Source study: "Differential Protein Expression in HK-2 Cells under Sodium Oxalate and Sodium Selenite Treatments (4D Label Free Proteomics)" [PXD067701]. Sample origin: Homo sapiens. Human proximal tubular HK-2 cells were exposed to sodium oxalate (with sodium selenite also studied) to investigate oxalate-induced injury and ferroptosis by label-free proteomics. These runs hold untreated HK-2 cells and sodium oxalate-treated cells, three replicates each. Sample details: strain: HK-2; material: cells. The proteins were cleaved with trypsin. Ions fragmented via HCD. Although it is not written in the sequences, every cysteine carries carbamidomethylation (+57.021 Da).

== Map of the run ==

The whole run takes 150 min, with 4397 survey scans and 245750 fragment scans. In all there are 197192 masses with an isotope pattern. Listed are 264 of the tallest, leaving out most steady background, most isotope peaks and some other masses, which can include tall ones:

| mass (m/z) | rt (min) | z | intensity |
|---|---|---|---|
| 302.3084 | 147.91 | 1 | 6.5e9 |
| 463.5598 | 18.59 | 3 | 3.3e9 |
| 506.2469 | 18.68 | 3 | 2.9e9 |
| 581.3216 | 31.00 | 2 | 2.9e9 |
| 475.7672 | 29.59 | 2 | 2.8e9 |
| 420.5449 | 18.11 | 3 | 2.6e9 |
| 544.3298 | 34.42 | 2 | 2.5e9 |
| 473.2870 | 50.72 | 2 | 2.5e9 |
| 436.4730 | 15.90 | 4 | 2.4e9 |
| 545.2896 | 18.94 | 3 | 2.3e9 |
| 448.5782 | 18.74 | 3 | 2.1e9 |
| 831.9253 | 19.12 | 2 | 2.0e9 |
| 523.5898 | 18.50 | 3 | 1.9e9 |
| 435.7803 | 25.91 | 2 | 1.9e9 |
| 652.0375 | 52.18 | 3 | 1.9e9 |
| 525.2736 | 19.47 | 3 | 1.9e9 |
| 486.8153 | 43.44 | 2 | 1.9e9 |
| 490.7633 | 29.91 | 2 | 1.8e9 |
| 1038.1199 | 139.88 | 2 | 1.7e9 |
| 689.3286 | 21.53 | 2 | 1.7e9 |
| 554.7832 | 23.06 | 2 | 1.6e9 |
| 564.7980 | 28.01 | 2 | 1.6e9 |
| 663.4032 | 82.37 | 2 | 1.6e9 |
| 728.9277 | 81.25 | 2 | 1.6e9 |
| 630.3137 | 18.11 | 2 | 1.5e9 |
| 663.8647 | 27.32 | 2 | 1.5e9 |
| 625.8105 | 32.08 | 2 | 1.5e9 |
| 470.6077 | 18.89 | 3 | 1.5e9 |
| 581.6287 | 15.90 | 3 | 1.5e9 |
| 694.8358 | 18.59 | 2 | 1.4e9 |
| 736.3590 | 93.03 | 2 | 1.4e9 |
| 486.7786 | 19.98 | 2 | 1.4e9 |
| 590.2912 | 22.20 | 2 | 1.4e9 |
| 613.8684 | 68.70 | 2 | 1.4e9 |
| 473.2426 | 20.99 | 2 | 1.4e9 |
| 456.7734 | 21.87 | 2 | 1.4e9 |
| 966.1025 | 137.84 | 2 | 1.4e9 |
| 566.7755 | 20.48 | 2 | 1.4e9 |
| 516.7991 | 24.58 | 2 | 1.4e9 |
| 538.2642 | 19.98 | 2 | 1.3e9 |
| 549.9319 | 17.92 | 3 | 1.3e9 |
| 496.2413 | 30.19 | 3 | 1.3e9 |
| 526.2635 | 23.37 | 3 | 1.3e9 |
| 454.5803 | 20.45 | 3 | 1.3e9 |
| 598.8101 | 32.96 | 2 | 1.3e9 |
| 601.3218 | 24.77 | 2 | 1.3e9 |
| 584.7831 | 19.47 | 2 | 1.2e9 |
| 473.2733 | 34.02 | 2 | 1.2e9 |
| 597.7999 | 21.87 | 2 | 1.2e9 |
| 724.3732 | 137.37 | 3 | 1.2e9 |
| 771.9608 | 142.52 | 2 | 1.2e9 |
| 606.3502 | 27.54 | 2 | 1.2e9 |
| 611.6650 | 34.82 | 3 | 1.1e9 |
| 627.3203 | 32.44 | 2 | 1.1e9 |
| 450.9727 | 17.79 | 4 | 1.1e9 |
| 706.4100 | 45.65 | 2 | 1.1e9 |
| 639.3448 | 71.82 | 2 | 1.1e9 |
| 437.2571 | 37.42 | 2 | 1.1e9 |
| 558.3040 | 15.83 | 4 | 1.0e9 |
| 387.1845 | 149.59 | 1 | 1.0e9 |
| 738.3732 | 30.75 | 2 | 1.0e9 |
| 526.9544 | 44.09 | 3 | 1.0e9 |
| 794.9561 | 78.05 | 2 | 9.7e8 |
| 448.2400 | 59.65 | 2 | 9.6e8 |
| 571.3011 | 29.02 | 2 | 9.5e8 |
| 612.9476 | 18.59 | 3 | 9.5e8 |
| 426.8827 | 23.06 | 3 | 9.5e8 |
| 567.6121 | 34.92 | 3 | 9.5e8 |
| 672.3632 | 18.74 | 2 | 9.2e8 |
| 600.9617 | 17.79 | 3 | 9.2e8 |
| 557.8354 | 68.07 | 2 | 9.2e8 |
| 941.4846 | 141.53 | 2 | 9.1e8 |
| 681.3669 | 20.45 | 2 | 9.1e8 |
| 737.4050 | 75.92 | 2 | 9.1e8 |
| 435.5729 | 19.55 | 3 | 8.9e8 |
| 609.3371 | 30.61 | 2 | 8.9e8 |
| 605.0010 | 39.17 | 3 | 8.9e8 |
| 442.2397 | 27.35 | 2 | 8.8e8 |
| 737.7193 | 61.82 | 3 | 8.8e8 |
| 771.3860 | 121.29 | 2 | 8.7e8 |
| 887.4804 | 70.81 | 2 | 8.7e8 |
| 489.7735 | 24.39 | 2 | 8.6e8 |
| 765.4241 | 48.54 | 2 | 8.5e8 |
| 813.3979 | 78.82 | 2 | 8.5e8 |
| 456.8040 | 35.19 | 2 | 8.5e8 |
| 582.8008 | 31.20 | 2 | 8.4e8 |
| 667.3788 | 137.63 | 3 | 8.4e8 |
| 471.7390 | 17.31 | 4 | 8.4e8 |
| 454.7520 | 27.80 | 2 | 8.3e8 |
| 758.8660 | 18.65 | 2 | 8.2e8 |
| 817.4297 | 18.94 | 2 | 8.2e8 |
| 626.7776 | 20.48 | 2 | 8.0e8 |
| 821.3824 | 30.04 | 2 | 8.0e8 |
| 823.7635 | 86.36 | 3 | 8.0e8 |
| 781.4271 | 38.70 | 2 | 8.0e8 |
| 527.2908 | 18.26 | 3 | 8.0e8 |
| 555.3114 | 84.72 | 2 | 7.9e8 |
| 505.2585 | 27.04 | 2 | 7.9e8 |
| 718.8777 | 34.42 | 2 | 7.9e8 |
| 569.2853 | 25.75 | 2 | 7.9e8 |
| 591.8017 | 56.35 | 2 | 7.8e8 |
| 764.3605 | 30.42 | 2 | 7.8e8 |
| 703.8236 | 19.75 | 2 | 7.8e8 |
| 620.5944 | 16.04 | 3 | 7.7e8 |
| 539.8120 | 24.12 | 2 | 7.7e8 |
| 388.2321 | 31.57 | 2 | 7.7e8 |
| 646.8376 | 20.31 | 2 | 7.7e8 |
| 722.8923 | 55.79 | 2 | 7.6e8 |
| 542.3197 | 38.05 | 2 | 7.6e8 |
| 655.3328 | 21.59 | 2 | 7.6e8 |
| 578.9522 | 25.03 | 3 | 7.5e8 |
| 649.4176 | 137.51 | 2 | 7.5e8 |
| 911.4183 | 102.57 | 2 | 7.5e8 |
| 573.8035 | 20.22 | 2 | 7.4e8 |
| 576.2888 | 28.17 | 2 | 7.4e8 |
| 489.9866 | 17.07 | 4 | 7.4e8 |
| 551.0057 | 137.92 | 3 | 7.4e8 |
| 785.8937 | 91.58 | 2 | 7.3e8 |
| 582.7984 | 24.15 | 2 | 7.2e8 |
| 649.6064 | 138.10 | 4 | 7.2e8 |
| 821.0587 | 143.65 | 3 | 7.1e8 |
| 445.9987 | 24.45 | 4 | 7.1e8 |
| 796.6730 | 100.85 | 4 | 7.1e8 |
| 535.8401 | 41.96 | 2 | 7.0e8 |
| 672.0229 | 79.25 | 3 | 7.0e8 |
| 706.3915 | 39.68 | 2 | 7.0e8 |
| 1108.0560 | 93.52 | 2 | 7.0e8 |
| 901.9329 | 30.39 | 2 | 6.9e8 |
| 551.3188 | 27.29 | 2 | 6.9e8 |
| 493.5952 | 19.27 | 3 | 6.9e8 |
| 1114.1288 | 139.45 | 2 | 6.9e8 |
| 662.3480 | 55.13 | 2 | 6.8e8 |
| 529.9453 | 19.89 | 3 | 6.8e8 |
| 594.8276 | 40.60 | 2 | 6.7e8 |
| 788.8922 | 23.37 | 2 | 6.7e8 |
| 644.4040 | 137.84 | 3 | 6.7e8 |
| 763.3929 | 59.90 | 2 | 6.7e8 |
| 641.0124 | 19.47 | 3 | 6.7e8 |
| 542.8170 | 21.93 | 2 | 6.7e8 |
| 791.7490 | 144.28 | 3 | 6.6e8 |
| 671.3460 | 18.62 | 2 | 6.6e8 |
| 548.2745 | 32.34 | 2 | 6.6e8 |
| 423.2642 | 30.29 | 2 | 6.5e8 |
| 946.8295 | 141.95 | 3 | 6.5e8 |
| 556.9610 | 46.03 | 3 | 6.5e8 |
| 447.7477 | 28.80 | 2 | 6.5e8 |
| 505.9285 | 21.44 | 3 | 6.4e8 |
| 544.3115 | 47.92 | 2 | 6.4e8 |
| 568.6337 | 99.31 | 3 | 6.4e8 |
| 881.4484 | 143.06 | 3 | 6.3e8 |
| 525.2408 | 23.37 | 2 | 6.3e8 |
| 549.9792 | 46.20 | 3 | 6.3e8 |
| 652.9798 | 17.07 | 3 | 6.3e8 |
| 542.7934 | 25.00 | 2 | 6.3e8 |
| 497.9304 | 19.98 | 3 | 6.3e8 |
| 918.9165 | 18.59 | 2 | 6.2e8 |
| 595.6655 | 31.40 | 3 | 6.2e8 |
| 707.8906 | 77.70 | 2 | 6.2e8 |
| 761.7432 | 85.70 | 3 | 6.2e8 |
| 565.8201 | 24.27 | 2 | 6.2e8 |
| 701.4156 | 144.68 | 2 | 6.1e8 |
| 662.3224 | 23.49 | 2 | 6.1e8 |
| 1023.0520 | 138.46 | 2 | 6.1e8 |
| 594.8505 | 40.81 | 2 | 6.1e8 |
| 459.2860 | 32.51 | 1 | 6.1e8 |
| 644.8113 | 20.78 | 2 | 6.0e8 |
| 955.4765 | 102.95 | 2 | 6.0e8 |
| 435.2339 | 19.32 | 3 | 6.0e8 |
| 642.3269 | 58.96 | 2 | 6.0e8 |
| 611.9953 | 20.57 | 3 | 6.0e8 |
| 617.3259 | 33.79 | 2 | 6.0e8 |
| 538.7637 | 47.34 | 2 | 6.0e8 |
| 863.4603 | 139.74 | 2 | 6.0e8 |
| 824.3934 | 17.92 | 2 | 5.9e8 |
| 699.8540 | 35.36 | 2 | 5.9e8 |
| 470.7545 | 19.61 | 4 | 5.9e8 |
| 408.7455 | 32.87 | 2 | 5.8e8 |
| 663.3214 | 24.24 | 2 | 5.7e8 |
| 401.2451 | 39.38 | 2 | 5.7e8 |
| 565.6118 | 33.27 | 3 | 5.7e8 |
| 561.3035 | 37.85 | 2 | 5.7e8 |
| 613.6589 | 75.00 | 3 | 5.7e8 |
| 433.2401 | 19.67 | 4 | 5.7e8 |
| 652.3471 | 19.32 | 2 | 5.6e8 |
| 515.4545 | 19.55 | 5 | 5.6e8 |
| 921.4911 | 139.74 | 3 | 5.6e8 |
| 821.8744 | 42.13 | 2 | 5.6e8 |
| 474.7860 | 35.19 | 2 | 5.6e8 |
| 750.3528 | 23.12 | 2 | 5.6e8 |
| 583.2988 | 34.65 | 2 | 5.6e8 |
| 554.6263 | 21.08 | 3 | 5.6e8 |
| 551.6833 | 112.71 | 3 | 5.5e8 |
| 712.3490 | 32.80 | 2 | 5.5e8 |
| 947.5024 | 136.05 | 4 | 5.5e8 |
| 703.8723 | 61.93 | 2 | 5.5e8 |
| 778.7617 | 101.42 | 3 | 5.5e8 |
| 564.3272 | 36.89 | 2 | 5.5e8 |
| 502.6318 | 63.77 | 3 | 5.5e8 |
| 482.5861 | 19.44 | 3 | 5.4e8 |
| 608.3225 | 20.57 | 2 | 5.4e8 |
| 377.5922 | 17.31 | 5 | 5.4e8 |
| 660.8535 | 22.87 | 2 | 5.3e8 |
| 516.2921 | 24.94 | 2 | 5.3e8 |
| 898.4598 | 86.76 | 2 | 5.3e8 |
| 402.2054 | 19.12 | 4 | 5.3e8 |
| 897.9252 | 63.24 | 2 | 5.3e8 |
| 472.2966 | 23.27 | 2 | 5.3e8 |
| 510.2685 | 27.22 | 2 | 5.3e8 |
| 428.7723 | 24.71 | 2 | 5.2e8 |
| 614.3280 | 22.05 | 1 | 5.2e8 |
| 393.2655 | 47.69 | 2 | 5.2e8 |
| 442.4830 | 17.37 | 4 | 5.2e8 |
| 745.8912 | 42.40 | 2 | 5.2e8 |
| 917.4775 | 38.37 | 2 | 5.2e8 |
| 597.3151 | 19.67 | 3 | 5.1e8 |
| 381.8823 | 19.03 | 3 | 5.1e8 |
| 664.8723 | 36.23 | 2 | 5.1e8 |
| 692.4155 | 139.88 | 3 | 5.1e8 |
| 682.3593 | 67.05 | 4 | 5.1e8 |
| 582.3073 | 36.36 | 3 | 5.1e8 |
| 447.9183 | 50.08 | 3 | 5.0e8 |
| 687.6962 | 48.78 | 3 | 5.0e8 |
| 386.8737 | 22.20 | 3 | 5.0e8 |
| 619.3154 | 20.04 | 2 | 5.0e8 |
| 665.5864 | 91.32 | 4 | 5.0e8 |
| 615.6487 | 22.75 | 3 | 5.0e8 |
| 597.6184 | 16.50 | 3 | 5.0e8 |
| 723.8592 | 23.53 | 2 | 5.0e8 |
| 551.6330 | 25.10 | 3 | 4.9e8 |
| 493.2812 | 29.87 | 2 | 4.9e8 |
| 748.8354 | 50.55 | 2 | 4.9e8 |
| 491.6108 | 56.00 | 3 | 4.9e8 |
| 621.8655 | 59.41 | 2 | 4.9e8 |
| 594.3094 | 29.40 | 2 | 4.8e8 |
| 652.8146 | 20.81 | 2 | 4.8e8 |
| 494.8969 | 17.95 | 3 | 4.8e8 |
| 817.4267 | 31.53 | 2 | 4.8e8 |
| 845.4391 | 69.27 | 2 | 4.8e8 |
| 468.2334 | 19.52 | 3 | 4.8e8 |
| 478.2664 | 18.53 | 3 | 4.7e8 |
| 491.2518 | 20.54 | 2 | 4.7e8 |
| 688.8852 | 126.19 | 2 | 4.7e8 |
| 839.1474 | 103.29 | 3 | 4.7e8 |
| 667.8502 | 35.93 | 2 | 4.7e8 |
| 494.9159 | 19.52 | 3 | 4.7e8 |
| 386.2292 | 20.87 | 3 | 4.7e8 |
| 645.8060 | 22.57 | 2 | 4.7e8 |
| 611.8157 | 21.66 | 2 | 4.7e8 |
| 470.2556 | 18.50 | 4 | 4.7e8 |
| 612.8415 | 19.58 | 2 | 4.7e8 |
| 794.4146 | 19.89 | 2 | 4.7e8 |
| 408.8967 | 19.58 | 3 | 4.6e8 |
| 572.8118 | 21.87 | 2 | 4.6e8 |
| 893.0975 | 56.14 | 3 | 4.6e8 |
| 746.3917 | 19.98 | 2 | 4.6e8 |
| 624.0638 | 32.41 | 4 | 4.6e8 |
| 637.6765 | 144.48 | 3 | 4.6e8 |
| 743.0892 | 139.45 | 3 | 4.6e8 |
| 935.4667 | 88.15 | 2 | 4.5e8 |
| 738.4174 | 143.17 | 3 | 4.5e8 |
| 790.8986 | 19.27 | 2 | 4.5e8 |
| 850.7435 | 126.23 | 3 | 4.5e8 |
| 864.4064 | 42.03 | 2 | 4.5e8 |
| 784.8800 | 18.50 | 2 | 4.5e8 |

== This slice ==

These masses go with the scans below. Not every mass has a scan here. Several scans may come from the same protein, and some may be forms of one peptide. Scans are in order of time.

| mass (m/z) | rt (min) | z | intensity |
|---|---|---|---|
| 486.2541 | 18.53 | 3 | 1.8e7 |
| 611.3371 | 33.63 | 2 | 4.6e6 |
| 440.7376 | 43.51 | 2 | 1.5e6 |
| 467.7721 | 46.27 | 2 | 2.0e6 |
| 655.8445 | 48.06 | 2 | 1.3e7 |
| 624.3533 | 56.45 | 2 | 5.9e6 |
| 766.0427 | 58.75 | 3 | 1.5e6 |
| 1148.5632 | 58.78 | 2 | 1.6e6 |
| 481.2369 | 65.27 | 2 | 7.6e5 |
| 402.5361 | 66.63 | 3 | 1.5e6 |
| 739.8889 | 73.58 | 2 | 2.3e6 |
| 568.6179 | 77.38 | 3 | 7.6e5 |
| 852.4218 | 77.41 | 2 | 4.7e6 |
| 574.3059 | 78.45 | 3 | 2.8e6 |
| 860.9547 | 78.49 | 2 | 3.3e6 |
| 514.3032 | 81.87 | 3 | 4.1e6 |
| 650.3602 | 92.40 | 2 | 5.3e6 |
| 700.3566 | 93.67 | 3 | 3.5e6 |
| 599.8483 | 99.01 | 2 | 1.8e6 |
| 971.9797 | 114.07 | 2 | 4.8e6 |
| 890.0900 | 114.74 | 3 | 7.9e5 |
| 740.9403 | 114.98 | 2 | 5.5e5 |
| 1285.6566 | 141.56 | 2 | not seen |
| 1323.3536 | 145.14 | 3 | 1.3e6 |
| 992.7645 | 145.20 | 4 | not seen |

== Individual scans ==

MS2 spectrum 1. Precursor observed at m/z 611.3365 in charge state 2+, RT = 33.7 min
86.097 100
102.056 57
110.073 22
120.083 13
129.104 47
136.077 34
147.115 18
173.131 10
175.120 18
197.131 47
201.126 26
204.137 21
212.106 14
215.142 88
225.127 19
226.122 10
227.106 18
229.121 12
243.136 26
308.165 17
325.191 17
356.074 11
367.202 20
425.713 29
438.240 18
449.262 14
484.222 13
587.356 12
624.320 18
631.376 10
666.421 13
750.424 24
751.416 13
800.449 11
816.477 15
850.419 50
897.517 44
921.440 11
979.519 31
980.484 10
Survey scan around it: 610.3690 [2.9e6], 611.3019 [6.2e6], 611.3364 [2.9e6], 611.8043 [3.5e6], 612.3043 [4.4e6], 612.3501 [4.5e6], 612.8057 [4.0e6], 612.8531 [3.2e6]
Peak identities: 175.120: y1 +R, 587.356: y5, 750.424: y6 +Y, 229.121: b2 +DL, 367.202: y6-NH3++, 201.126: a2, 86.097: L/I immonium, 102.056: E immonium, 136.077: Y immonium
Shortlist:
#1 DLDKYVEIAR - tentative, 60%
#2 another sequence or form - tentative, 40%
From: Serine/threonine-protein phosphatase 6 catalytic subunit (PPP6C, O00743), if the peptide is right

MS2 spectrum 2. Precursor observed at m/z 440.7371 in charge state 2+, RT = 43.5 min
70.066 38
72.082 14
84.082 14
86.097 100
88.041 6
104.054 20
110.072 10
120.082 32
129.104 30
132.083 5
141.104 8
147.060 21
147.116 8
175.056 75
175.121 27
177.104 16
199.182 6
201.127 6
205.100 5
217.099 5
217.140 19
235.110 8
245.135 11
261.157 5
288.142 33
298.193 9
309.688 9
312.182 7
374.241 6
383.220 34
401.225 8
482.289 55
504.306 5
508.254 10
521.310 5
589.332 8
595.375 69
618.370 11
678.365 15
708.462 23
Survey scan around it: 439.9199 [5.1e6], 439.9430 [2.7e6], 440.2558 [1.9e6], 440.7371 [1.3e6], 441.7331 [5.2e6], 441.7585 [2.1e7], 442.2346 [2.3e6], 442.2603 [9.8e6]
Peak identities: 147.116: y1 +K, 261.157: y3 +GG, 374.241: y4 +L, 521.310: y5 +F, 618.370: y6 +P, 309.688: y6++, 129.104: y1-H2O, 235.110: a2, 70.066: P immonium, 84.082: K-NH3 immonium, 86.097: L/I immonium, 88.041: D immonium, 120.082: F immonium
Shortlist:
#1 FDPFLGGK - good, 85%
#2 another sequence or form - speculative, 15%
From: Heat shock protein 105 kDa (HSPH1, Q92598)

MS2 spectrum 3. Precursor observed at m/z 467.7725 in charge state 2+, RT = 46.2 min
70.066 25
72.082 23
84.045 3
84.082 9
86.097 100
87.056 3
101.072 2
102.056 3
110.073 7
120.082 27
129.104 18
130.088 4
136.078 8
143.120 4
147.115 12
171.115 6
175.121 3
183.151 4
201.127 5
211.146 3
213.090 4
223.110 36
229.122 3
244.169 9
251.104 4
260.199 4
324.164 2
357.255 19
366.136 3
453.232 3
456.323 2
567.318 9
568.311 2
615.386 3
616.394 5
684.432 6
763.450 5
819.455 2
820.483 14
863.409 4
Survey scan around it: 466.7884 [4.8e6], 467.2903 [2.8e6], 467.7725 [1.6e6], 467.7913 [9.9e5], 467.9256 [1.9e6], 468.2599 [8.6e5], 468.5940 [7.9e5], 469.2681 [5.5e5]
Peak identities: 147.115: y1 +K, 260.199: y2 +L, 357.255: y3 +P, 456.323: y4 +V, 684.432: y6 +DL, 251.104: b2 +SY, 366.136: b3 +D, 129.104: y1-H2O, 130.088: y1-NH3, 223.110: a2, 183.151: int(PL-CO), 201.127: int(DL-CO), 211.146: int(PL), 229.122: int(DL), 70.066: P immonium, 72.082: V immonium, 84.082: K-NH3 immonium, 86.097: L/I immonium, 136.078: Y immonium
Shortlist:
#1 SYDLVPLK - firm, 99%
From: Heat shock protein 105 kDa (HSPH1, Q92598)

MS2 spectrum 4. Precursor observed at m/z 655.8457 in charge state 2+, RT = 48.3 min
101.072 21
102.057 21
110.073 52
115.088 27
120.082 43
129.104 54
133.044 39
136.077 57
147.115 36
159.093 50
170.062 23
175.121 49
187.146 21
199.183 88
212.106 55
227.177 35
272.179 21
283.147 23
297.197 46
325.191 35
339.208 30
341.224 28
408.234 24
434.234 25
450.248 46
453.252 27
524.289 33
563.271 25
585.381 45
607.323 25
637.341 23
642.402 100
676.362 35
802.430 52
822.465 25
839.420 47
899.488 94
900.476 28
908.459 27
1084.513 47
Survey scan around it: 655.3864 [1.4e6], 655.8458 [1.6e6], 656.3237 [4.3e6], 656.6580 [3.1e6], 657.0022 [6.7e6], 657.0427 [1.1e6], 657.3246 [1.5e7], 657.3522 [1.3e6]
Peak identities: 147.115: y1 +K, 434.234: y4 +TEG, 563.271: y5 +E, 676.362: y6 +I, 839.420: y7 +Y, 1084.513: y9 +NM, 227.177: b2 +LL, 341.224: b3 +N, 129.104: y1-H2O, 199.183: a2, 102.057: E immonium, 136.077: Y immonium
Shortlist:
#1 LLNMYIETEGK - firm, 99%
From: Heat shock protein 105 kDa (HSPH1, Q92598)

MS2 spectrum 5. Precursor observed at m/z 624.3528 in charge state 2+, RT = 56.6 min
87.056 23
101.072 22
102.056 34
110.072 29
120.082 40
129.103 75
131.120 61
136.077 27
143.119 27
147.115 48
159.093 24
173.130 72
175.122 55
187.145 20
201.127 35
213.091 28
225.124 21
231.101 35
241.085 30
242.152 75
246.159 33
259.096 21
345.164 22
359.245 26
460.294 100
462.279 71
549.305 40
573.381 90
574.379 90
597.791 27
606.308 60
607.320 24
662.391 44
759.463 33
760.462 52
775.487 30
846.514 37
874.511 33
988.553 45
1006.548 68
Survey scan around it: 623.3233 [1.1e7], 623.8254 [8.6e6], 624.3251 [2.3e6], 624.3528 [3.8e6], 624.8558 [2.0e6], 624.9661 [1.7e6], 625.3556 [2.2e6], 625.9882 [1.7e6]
Peak identities: 147.115: y1 +K, 462.279: y4 +PAF, 549.305: y5 +S, 662.391: y6 +L, 775.487: y7 +I, 846.514: y8 +A, 1006.548: y9 +C, 242.152: b2 +LQ, 129.103: y1-H2O, 225.124: b2-NH3, 345.164: int(CAI), 101.072: Q immonium, 120.082: F immonium
Shortlist:
#1 LQCAILSPAFK - firm, 99%
From: Heat shock protein 105 kDa (HSPH1, Q92598) (or a close relative)

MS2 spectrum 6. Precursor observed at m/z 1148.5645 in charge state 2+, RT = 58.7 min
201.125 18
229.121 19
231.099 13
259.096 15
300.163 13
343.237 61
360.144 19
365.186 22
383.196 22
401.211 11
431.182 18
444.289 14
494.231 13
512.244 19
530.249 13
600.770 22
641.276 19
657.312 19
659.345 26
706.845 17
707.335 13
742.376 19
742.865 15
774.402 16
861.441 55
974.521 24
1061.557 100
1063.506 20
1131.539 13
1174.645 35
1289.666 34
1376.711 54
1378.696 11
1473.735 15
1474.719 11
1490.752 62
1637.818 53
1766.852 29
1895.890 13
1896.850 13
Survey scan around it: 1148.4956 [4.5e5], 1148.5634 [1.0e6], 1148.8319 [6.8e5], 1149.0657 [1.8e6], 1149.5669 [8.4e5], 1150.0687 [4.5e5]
Peak identities: 343.237: y3 +PVK, 444.289: y4 +T, 774.402: y7 +DNT, 861.441: y8 +S, 974.521: y9 +L, 1061.557: y10 +S, 1174.645: y11 +I, 1289.666: y12 +D, 1376.711: y13 +S, 1490.752: y14 +N, 1637.818: y15 +F, 1766.852: y16 +E, 1895.890: y17 +E, 229.121: b2 +EV, 300.163: b3 +A, 401.211: b4 +T, 530.249: b5 +E, 1473.735: y14-NH3, 383.196: b4-H2O, 512.244: b5-H2O, 641.276: b6-H2O, 201.125: a2, 231.099: int(TE), 259.096: int(EE), 360.144: int(TEE), 431.182: int(ATEE)
Shortlist:
#1 EVATEEFNSDISLSDNTTPVK - firm, 99%
From: Telomere-associated protein RIF1 (RIF1, Q5UIP0)

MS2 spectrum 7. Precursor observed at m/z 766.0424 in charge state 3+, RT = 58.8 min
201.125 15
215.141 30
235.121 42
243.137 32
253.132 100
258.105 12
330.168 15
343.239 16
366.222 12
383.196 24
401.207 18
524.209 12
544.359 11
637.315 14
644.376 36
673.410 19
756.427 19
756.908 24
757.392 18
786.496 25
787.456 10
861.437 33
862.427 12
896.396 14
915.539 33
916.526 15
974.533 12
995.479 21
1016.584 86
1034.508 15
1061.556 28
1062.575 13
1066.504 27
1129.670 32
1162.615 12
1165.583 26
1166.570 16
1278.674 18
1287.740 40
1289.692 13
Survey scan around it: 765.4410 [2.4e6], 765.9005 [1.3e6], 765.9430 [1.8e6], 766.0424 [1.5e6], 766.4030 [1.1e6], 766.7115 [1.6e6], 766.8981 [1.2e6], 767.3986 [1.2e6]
The same neutral mass as scan 6, at another charge and at about the same time. Recurring here: that scan's b4, y3, y8, y9, y10 and y12.
Peak identities: 343.239: y3 +PVK, 861.437: y8, 974.533: y9 +L, 1061.556: y10 +S, 1289.692: y12 +DI, 1034.508: y19++, 401.207: b4, 757.392: y7-NH3, 383.196: b4-H2O, 201.125: a2
Shortlist:
#1 EVATEEFNSDISLSDNTTPVK - good, 90%
From: Telomere-associated protein RIF1 (RIF1, Q5UIP0)
Likely also present: LESALTELEQLRK, 2+, precursor 765.44. Ions: 243.137: b2, 330.168: b3, 673.410: y5, 786.496: y6, 915.539: y7, 1016.584: y8, 1129.670: y9, 1287.740: y11

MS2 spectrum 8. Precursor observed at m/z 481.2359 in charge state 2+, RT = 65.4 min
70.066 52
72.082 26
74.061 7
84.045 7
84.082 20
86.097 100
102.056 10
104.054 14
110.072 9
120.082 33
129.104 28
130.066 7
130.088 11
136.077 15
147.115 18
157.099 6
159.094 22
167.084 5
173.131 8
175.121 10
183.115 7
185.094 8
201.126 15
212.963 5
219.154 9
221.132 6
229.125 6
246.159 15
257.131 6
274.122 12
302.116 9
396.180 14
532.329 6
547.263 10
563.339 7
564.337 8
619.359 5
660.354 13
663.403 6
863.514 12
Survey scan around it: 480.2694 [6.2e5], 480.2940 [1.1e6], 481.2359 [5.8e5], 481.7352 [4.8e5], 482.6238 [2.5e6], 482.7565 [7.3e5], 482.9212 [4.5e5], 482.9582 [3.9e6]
Peak identities: 175.121: y1 +R, 246.159: y2 +A, 547.263: y4 +WD, 660.354: y5 +I, 302.116: b2 +DW, 274.122: a2, 86.097: L/I immonium, 159.094: W immonium
Shortlist:
#1 DWIWDAR - fair, 65%
#2 another sequence or form - speculative, 35%
From: tRNA (34-2'-O)-methyltransferase regulator WDR6 (WDR6, Q9NNW5), if the peptide is right

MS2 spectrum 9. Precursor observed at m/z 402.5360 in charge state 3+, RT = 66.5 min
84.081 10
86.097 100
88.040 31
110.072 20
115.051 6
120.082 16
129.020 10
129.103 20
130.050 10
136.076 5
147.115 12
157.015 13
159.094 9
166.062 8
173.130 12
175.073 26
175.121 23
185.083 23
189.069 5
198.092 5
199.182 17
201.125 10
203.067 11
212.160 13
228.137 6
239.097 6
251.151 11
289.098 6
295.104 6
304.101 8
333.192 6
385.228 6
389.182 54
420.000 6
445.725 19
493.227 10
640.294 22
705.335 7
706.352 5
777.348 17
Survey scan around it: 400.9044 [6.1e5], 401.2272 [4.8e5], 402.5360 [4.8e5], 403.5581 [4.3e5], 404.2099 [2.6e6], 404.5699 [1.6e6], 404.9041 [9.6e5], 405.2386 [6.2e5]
Peak identities: 147.115: y1 +K, 333.192: y2 +W, 493.227: y3 +C, 640.294: y4 +F, 777.348: y5 +H, 389.182: y5++, 445.725: y6++ +I, 203.067: b2 +DS, 129.103: y1-H2O, 88.040: a1, 175.073: a2, 173.130: int(SL-CO), 201.125: int(SL), 251.151: int(IH), 84.081: K-NH3 immonium, 86.097: L/I immonium, 110.072: H immonium, 120.082: F immonium, 159.094: W immonium
Shortlist:
#1 DSLIHFCWK - firm, 99%
From: Proteasomal ubiquitin receptor ADRM1 (ADRM1, Q16186)

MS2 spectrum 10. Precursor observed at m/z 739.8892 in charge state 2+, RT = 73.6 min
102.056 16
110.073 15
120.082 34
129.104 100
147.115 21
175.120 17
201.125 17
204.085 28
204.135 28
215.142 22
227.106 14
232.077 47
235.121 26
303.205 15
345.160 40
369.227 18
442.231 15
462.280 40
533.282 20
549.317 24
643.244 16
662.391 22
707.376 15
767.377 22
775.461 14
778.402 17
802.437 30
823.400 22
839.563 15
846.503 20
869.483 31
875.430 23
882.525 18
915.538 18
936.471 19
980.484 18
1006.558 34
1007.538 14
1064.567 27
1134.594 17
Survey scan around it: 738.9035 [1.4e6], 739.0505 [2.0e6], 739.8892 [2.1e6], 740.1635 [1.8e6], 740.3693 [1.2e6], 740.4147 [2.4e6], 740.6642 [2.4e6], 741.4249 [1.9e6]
Relative to scan 5, this peptide measures about 231.07 Da heavier. The peaks in common include scan 5's y1, y4, y5, y6, y8 and y9.
Peak identities: 147.115: y1 +K, 462.280: y4 +PAF, 549.317: y5 +S, 662.391: y6 +L, 775.461: y7 +I, 846.503: y8 +A, 1006.558: y9 +C, 1134.594: y10 +Q, 232.077: b2 +CA, 345.160: b3 +L, 129.104: y1-H2O, 204.085: a2, 120.082: F immonium
Shortlist:
#1 CALQCAILSPAFK - firm, 99%
From: Heat shock protein 105 kDa (HSPH1, Q92598) (or a close relative)

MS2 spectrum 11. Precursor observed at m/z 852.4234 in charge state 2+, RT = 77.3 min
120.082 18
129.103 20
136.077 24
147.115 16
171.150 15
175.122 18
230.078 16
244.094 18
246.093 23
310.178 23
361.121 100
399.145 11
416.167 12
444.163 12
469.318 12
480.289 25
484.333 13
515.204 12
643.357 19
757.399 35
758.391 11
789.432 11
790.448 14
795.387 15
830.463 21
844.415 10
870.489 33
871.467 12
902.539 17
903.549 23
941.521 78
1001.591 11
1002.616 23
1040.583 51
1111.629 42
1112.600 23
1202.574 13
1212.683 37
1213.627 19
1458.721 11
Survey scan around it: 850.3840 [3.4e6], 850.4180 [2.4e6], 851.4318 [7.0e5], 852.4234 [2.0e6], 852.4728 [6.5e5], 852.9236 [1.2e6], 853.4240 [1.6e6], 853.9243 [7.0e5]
Peak identities: 147.115: y1 +K, 310.178: y2 +Y, 480.289: y4 +GI, 643.357: y5 +Y, 757.399: y6 +N, 870.489: y7 +L, 941.521: y8 +A, 1040.583: y9 +V, 1111.629: y10 +A, 1212.683: y11 +T, 1458.721: y13 +DM, 246.093: b2 +MN, 361.121: b3 +D, 129.103: y1-H2O, 230.078: int(ND), 136.077: Y immonium
Shortlist:
#1 MNDMTAVALNYGIYK - firm, 99%
From: Heat shock protein 105 kDa (HSPH1, Q92598)

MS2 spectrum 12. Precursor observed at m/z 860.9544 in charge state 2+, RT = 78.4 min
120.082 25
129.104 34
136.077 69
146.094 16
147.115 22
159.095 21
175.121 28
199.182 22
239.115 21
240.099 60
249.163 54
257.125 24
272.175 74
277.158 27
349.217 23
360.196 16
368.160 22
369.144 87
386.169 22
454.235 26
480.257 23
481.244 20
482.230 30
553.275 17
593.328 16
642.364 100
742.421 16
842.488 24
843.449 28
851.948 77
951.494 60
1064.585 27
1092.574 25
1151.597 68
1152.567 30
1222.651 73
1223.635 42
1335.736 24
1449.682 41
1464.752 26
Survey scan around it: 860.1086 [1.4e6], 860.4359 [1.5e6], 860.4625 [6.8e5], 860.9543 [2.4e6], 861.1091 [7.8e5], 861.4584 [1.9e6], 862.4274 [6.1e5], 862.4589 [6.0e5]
Peak identities: 147.115: y1 +K, 349.217: y3 +TT, 480.257: y4 +M, 593.328: y5 +L, 951.494: y8 +TEQ, 1064.585: y9 +I, 1151.597: y10 +S, 1222.651: y11 +A, 1335.736: y12 +I, 1464.752: y13 +E, 257.125: b2 +QQ, 386.169: b3 +E, 129.104: y1-H2O, 239.115: b2-H2O, 240.099: b2-NH3, 368.160: b3-H2O, 369.144: b3-NH3, 481.244: b4-H2O, 482.230: b4-NH3, 553.275: b5-NH3, 1223.635: b11-H2O, 851.948: precursor-H2O++
Shortlist:
#1 QQEIASITEQLMTTK - firm, 99%
From: Telomere-associated protein RIF1 (RIF1, Q5UIP0)

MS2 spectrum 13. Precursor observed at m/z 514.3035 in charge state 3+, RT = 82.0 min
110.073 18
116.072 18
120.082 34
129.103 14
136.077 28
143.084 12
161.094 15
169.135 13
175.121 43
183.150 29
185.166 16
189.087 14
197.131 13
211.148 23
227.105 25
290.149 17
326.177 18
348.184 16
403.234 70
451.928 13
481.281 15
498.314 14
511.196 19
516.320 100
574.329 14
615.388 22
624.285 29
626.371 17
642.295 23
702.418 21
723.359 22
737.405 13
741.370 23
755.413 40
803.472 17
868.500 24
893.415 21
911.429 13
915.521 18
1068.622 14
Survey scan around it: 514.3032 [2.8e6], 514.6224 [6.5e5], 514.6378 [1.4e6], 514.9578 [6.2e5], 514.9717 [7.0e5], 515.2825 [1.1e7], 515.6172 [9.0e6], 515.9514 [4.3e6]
Peak identities: 498.314: y4, 626.371: y5 +Q, 755.413: y6 +E, 868.500: y7 +L, 1068.622: y9 +SL, 197.131: b2 +VP, 915.521: b8, 129.103: y1-H2O, 481.281: y4-NH3, 737.405: y6-H2O, 169.135: a2, 574.329: int(PLYSL), 110.073: H immonium, 136.077: Y immonium
Shortlist:
#1 VPLYSLLEQTHLK - good, 90%
From: Heat shock protein 105 kDa (HSPH1, Q92598)

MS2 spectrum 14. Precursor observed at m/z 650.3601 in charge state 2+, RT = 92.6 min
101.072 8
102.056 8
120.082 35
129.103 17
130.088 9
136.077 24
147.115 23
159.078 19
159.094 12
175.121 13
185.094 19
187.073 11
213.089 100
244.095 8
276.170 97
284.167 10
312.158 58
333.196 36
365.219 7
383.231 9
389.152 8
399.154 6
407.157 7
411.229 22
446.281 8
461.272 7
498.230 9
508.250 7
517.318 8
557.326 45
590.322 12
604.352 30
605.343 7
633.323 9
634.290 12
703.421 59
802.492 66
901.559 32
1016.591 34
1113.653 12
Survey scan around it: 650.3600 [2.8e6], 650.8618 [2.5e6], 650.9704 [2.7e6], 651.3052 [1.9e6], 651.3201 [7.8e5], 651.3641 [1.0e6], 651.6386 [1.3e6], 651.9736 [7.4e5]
Peak identities: 147.115: y1 +K, 333.196: y2 +W, 446.281: y3 +I, 517.318: y4 +A, 604.352: y5 +S, 703.421: y6 +V, 802.492: y7 +V, 901.559: y8 +V, 1016.591: y9 +D, 1113.653: y10 +P, 557.326: y10++, 187.073: b2 +DA, 399.154: b4 +PD, 498.230: b5 +V, 129.103: y1-H2O, 130.088: y1-NH3, 159.078: a2, 185.094: int(PD-CO), 213.089: int(PD), 312.158: int(PDV), 411.229: int(PDVV), 159.094: W immonium
Shortlist:
#1 DAPDVVVSAIWK - firm, 99%
From: Telomere-associated protein RIF1 (RIF1, Q5UIP0)

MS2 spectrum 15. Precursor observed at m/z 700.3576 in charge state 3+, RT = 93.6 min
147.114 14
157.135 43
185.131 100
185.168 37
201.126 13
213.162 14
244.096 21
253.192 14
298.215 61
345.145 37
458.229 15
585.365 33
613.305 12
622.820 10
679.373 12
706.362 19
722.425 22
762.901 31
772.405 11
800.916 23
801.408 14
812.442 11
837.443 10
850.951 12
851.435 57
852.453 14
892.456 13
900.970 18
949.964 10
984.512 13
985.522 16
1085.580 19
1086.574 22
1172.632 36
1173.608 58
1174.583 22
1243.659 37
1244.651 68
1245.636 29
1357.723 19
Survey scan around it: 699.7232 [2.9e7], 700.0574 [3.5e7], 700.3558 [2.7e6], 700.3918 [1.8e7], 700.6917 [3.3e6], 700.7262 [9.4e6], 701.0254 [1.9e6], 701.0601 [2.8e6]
Peak identities: 613.305: y10++, 706.362: y12++ +SV, 762.901: y13++ +I, 812.442: y14++ +V, 892.456: y15++ +C, 949.964: y16++ +D, 201.126: b2 +VT
Shortlist:
#1 VTDCVISVPSFFTDAERR - good, 90%
From: Heat shock protein 105 kDa (HSPH1, Q92598)

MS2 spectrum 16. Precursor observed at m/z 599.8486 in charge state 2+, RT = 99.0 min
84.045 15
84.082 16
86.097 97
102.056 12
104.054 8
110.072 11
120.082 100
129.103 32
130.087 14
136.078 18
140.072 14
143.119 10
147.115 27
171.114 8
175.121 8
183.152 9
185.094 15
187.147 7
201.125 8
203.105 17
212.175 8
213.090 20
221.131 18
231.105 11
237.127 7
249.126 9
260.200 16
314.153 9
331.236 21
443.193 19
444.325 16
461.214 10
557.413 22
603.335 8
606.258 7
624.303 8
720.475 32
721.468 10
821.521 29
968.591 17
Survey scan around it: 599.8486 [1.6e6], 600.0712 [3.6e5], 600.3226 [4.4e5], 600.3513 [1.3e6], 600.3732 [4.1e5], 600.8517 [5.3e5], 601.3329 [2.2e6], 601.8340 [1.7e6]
Peak identities: 147.115: y1 +K, 260.200: y2 +L, 331.236: y3 +A, 444.325: y4 +L, 557.413: y5 +L, 720.475: y6 +Y, 821.521: y7 +T, 968.591: y8 +F, 129.103: y1-H2O, 130.087: y1-NH3, 213.090: b2-H2O, 461.214: b4-H2O, 102.056: a1, 203.105: a2, 221.131: int(TF-CO), 249.126: int(TF), 84.045: E-H2O immonium, 84.082: K-NH3 immonium, 86.097: L/I immonium, 120.082: F immonium, 136.078: Y immonium
Shortlist:
#1 ETFTYLLALK - firm, 99%
From: Serine/threonine-protein phosphatase 6 catalytic subunit (PPP6C, O00743)

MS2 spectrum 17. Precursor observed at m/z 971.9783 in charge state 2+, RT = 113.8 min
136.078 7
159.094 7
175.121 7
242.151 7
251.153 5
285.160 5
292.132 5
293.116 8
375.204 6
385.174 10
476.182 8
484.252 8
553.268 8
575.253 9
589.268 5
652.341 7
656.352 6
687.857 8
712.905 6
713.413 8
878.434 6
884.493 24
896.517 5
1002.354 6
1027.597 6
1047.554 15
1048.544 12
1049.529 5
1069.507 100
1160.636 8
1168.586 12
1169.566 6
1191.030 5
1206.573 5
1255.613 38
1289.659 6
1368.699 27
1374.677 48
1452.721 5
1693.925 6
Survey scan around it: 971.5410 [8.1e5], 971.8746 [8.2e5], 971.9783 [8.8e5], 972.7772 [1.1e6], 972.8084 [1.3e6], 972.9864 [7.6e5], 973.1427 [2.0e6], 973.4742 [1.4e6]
Peak identities: 175.121: y1 +R, 375.204: y3 +AE, 1069.507: y9, 1168.586: y10 +V, 1255.613: y11 +S, 1368.699: y12 +I, 575.253: b5
Shortlist:
#1 VTDCVISVPSFFTDAER - good, 90%
From: Heat shock protein 105 kDa (HSPH1, Q92598)

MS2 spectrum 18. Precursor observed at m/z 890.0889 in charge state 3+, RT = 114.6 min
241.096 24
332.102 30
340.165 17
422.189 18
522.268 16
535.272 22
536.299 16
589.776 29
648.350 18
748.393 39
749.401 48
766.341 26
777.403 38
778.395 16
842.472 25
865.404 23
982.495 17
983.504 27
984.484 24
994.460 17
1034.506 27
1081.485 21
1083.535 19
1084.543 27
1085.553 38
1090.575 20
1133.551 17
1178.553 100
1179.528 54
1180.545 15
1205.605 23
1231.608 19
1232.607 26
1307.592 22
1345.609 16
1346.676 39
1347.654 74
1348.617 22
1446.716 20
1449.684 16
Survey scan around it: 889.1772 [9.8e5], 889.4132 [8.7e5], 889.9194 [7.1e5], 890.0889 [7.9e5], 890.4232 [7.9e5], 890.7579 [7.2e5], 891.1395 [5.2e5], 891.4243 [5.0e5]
Peak identities: 522.268: y4, 766.341: y6 +ED, 865.404: y7 +V, 994.460: y8 +E, 1081.485: y9 +S, 1178.553: y10 +P, 589.776: y10++, 1307.592: y11 +E, 1133.551: b10
Shortlist:
#1 LEETLDFGEVEVEPSEVEDFEAR - good, 90%
From: E3 ubiquitin-protein ligase AMFR (AMFR, Q9UKV5)

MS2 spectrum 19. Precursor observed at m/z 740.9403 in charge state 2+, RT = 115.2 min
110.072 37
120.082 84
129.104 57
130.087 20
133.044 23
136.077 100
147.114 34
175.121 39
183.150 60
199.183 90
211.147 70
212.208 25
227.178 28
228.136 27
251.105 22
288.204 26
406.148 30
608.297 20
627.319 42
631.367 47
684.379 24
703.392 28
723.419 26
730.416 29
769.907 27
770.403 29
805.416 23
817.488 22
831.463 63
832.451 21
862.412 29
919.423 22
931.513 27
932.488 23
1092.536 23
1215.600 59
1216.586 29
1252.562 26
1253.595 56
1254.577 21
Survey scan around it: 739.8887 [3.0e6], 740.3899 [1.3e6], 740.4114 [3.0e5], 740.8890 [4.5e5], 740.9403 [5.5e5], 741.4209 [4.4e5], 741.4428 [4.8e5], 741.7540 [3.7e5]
Peak identities: 147.114: y1 +K, 631.367: y5, 730.416: y6 +V, 684.379: y12++, 211.147: b2 +LP, 129.104: y1-H2O, 130.087: y1-NH3, 183.150: a2
Shortlist:
#1 LPIEANLVWQLGK - fair, 70%
#2 another sequence or form - speculative, 30%
From: Heat shock protein 105 kDa (HSPH1, Q92598), if the peptide is right

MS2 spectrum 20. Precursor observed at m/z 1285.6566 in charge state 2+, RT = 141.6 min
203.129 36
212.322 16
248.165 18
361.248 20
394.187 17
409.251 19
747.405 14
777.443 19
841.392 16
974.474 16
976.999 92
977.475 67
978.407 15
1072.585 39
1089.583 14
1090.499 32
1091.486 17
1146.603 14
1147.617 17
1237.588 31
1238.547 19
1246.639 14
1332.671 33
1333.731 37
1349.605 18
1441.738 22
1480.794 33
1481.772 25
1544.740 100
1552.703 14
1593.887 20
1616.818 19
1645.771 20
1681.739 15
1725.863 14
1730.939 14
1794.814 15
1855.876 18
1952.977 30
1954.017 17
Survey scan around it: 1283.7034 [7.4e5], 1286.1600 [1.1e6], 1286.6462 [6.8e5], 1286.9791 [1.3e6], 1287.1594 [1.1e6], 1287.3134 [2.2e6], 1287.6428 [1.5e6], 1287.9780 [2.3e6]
Peak identities: 248.165: y2 +TK, 361.248: y3 +L, 777.443: y7, 1147.617: y10 +EQI, 1333.731: y12 +SV, 1480.794: y13 +F, 1593.887: y14 +L, 1730.939: y15 +H, 394.187: b3 +VMY, 1552.703: b13
Shortlist:
#1 VMYMGEEHLFSVEQITAMLLTK - good, 90%
From: Heat shock protein 105 kDa (HSPH1, Q92598)

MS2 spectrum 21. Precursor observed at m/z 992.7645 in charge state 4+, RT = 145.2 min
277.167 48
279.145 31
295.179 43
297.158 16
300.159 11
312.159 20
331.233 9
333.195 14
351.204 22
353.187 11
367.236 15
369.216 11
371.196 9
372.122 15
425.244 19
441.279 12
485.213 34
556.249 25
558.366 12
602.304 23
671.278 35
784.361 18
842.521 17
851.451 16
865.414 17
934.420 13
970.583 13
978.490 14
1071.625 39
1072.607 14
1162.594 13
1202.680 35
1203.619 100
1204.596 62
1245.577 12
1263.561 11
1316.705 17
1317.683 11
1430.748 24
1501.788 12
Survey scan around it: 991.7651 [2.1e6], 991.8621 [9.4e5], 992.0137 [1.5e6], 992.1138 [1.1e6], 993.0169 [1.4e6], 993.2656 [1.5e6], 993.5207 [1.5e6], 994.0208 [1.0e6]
Peak identities: -
Shortlist: unidentified

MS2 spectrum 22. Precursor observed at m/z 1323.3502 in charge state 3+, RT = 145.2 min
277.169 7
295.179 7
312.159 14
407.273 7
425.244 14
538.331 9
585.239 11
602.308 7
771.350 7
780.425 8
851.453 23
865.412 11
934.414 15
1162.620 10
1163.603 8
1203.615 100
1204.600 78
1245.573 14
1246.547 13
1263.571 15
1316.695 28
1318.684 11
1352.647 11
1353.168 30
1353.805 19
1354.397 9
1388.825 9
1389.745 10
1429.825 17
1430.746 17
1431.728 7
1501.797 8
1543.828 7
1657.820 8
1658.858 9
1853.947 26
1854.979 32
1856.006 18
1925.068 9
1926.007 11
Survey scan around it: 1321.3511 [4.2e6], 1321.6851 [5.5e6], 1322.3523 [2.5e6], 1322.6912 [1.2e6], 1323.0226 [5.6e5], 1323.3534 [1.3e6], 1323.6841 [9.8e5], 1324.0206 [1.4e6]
Peak identities: -
Shortlist: unknown

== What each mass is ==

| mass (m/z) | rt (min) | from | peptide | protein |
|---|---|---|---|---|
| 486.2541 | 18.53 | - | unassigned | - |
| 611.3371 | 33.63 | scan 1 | DLDKYVEIAR (uncertain) | PPP6C, if the peptide is right |
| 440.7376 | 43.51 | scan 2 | FDPFLGGK | HSPH1 |
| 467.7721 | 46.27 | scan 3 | SYDLVPLK | HSPH1 |
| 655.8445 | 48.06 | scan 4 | LLNMYIETEGK | HSPH1 |
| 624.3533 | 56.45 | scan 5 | LQCAILSPAFK | HSPH1 (or a close relative) |
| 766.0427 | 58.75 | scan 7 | EVATEEFNSDISLSDNTTPVK | RIF1 |
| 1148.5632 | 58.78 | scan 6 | EVATEEFNSDISLSDNTTPVK | RIF1 |
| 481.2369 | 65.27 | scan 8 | DWIWDAR (uncertain) | WDR6, if the peptide is right |
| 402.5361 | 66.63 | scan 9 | DSLIHFCWK | ADRM1 |
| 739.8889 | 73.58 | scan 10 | CALQCAILSPAFK | HSPH1 (or a close relative) |
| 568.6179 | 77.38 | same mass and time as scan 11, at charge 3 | MNDMTAVALNYGIYK | HSPH1 |
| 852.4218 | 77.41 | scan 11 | MNDMTAVALNYGIYK | HSPH1 |
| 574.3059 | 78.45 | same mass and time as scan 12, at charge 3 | QQEIASITEQLMTTK | RIF1 |
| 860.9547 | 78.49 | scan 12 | QQEIASITEQLMTTK | RIF1 |
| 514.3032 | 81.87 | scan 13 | VPLYSLLEQTHLK | HSPH1 |
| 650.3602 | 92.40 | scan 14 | DAPDVVVSAIWK | RIF1 |
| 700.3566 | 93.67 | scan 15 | VTDCVISVPSFFTDAERR | HSPH1 |
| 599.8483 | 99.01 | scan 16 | ETFTYLLALK | PPP6C |
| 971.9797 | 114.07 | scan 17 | VTDCVISVPSFFTDAER | HSPH1 |
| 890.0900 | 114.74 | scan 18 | LEETLDFGEVEVEPSEVEDFEAR | AMFR |
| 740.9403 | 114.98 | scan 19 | LPIEANLVWQLGK (uncertain) | HSPH1, if the peptide is right |
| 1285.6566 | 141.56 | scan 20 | VMYMGEEHLFSVEQITAMLLTK | HSPH1 |
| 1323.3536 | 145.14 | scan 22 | unassigned | - |
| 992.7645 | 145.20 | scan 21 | unassigned | - |

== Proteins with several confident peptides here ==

- Scans 2, 3, 4, 5, 10, 11, 13, 15, 17 and 20: 10 peptides of Heat shock protein 105 kDa (HSPH1, Q92598). These scans cover residues 88-95, 103-124, 137-154, 171-185, 227-234, 319-331, 376-388 and 610-620 of its 858 residues. 2 of the peptides could also come from a close relative. Scan 19 may belong here too.
- Scans 6, 7, 12 and 14: 3 peptides of Telomere-associated protein RIF1 (RIF1, Q5UIP0). These scans cover residues 218-232, 492-503 and 1963-1983 of its 2472 residues.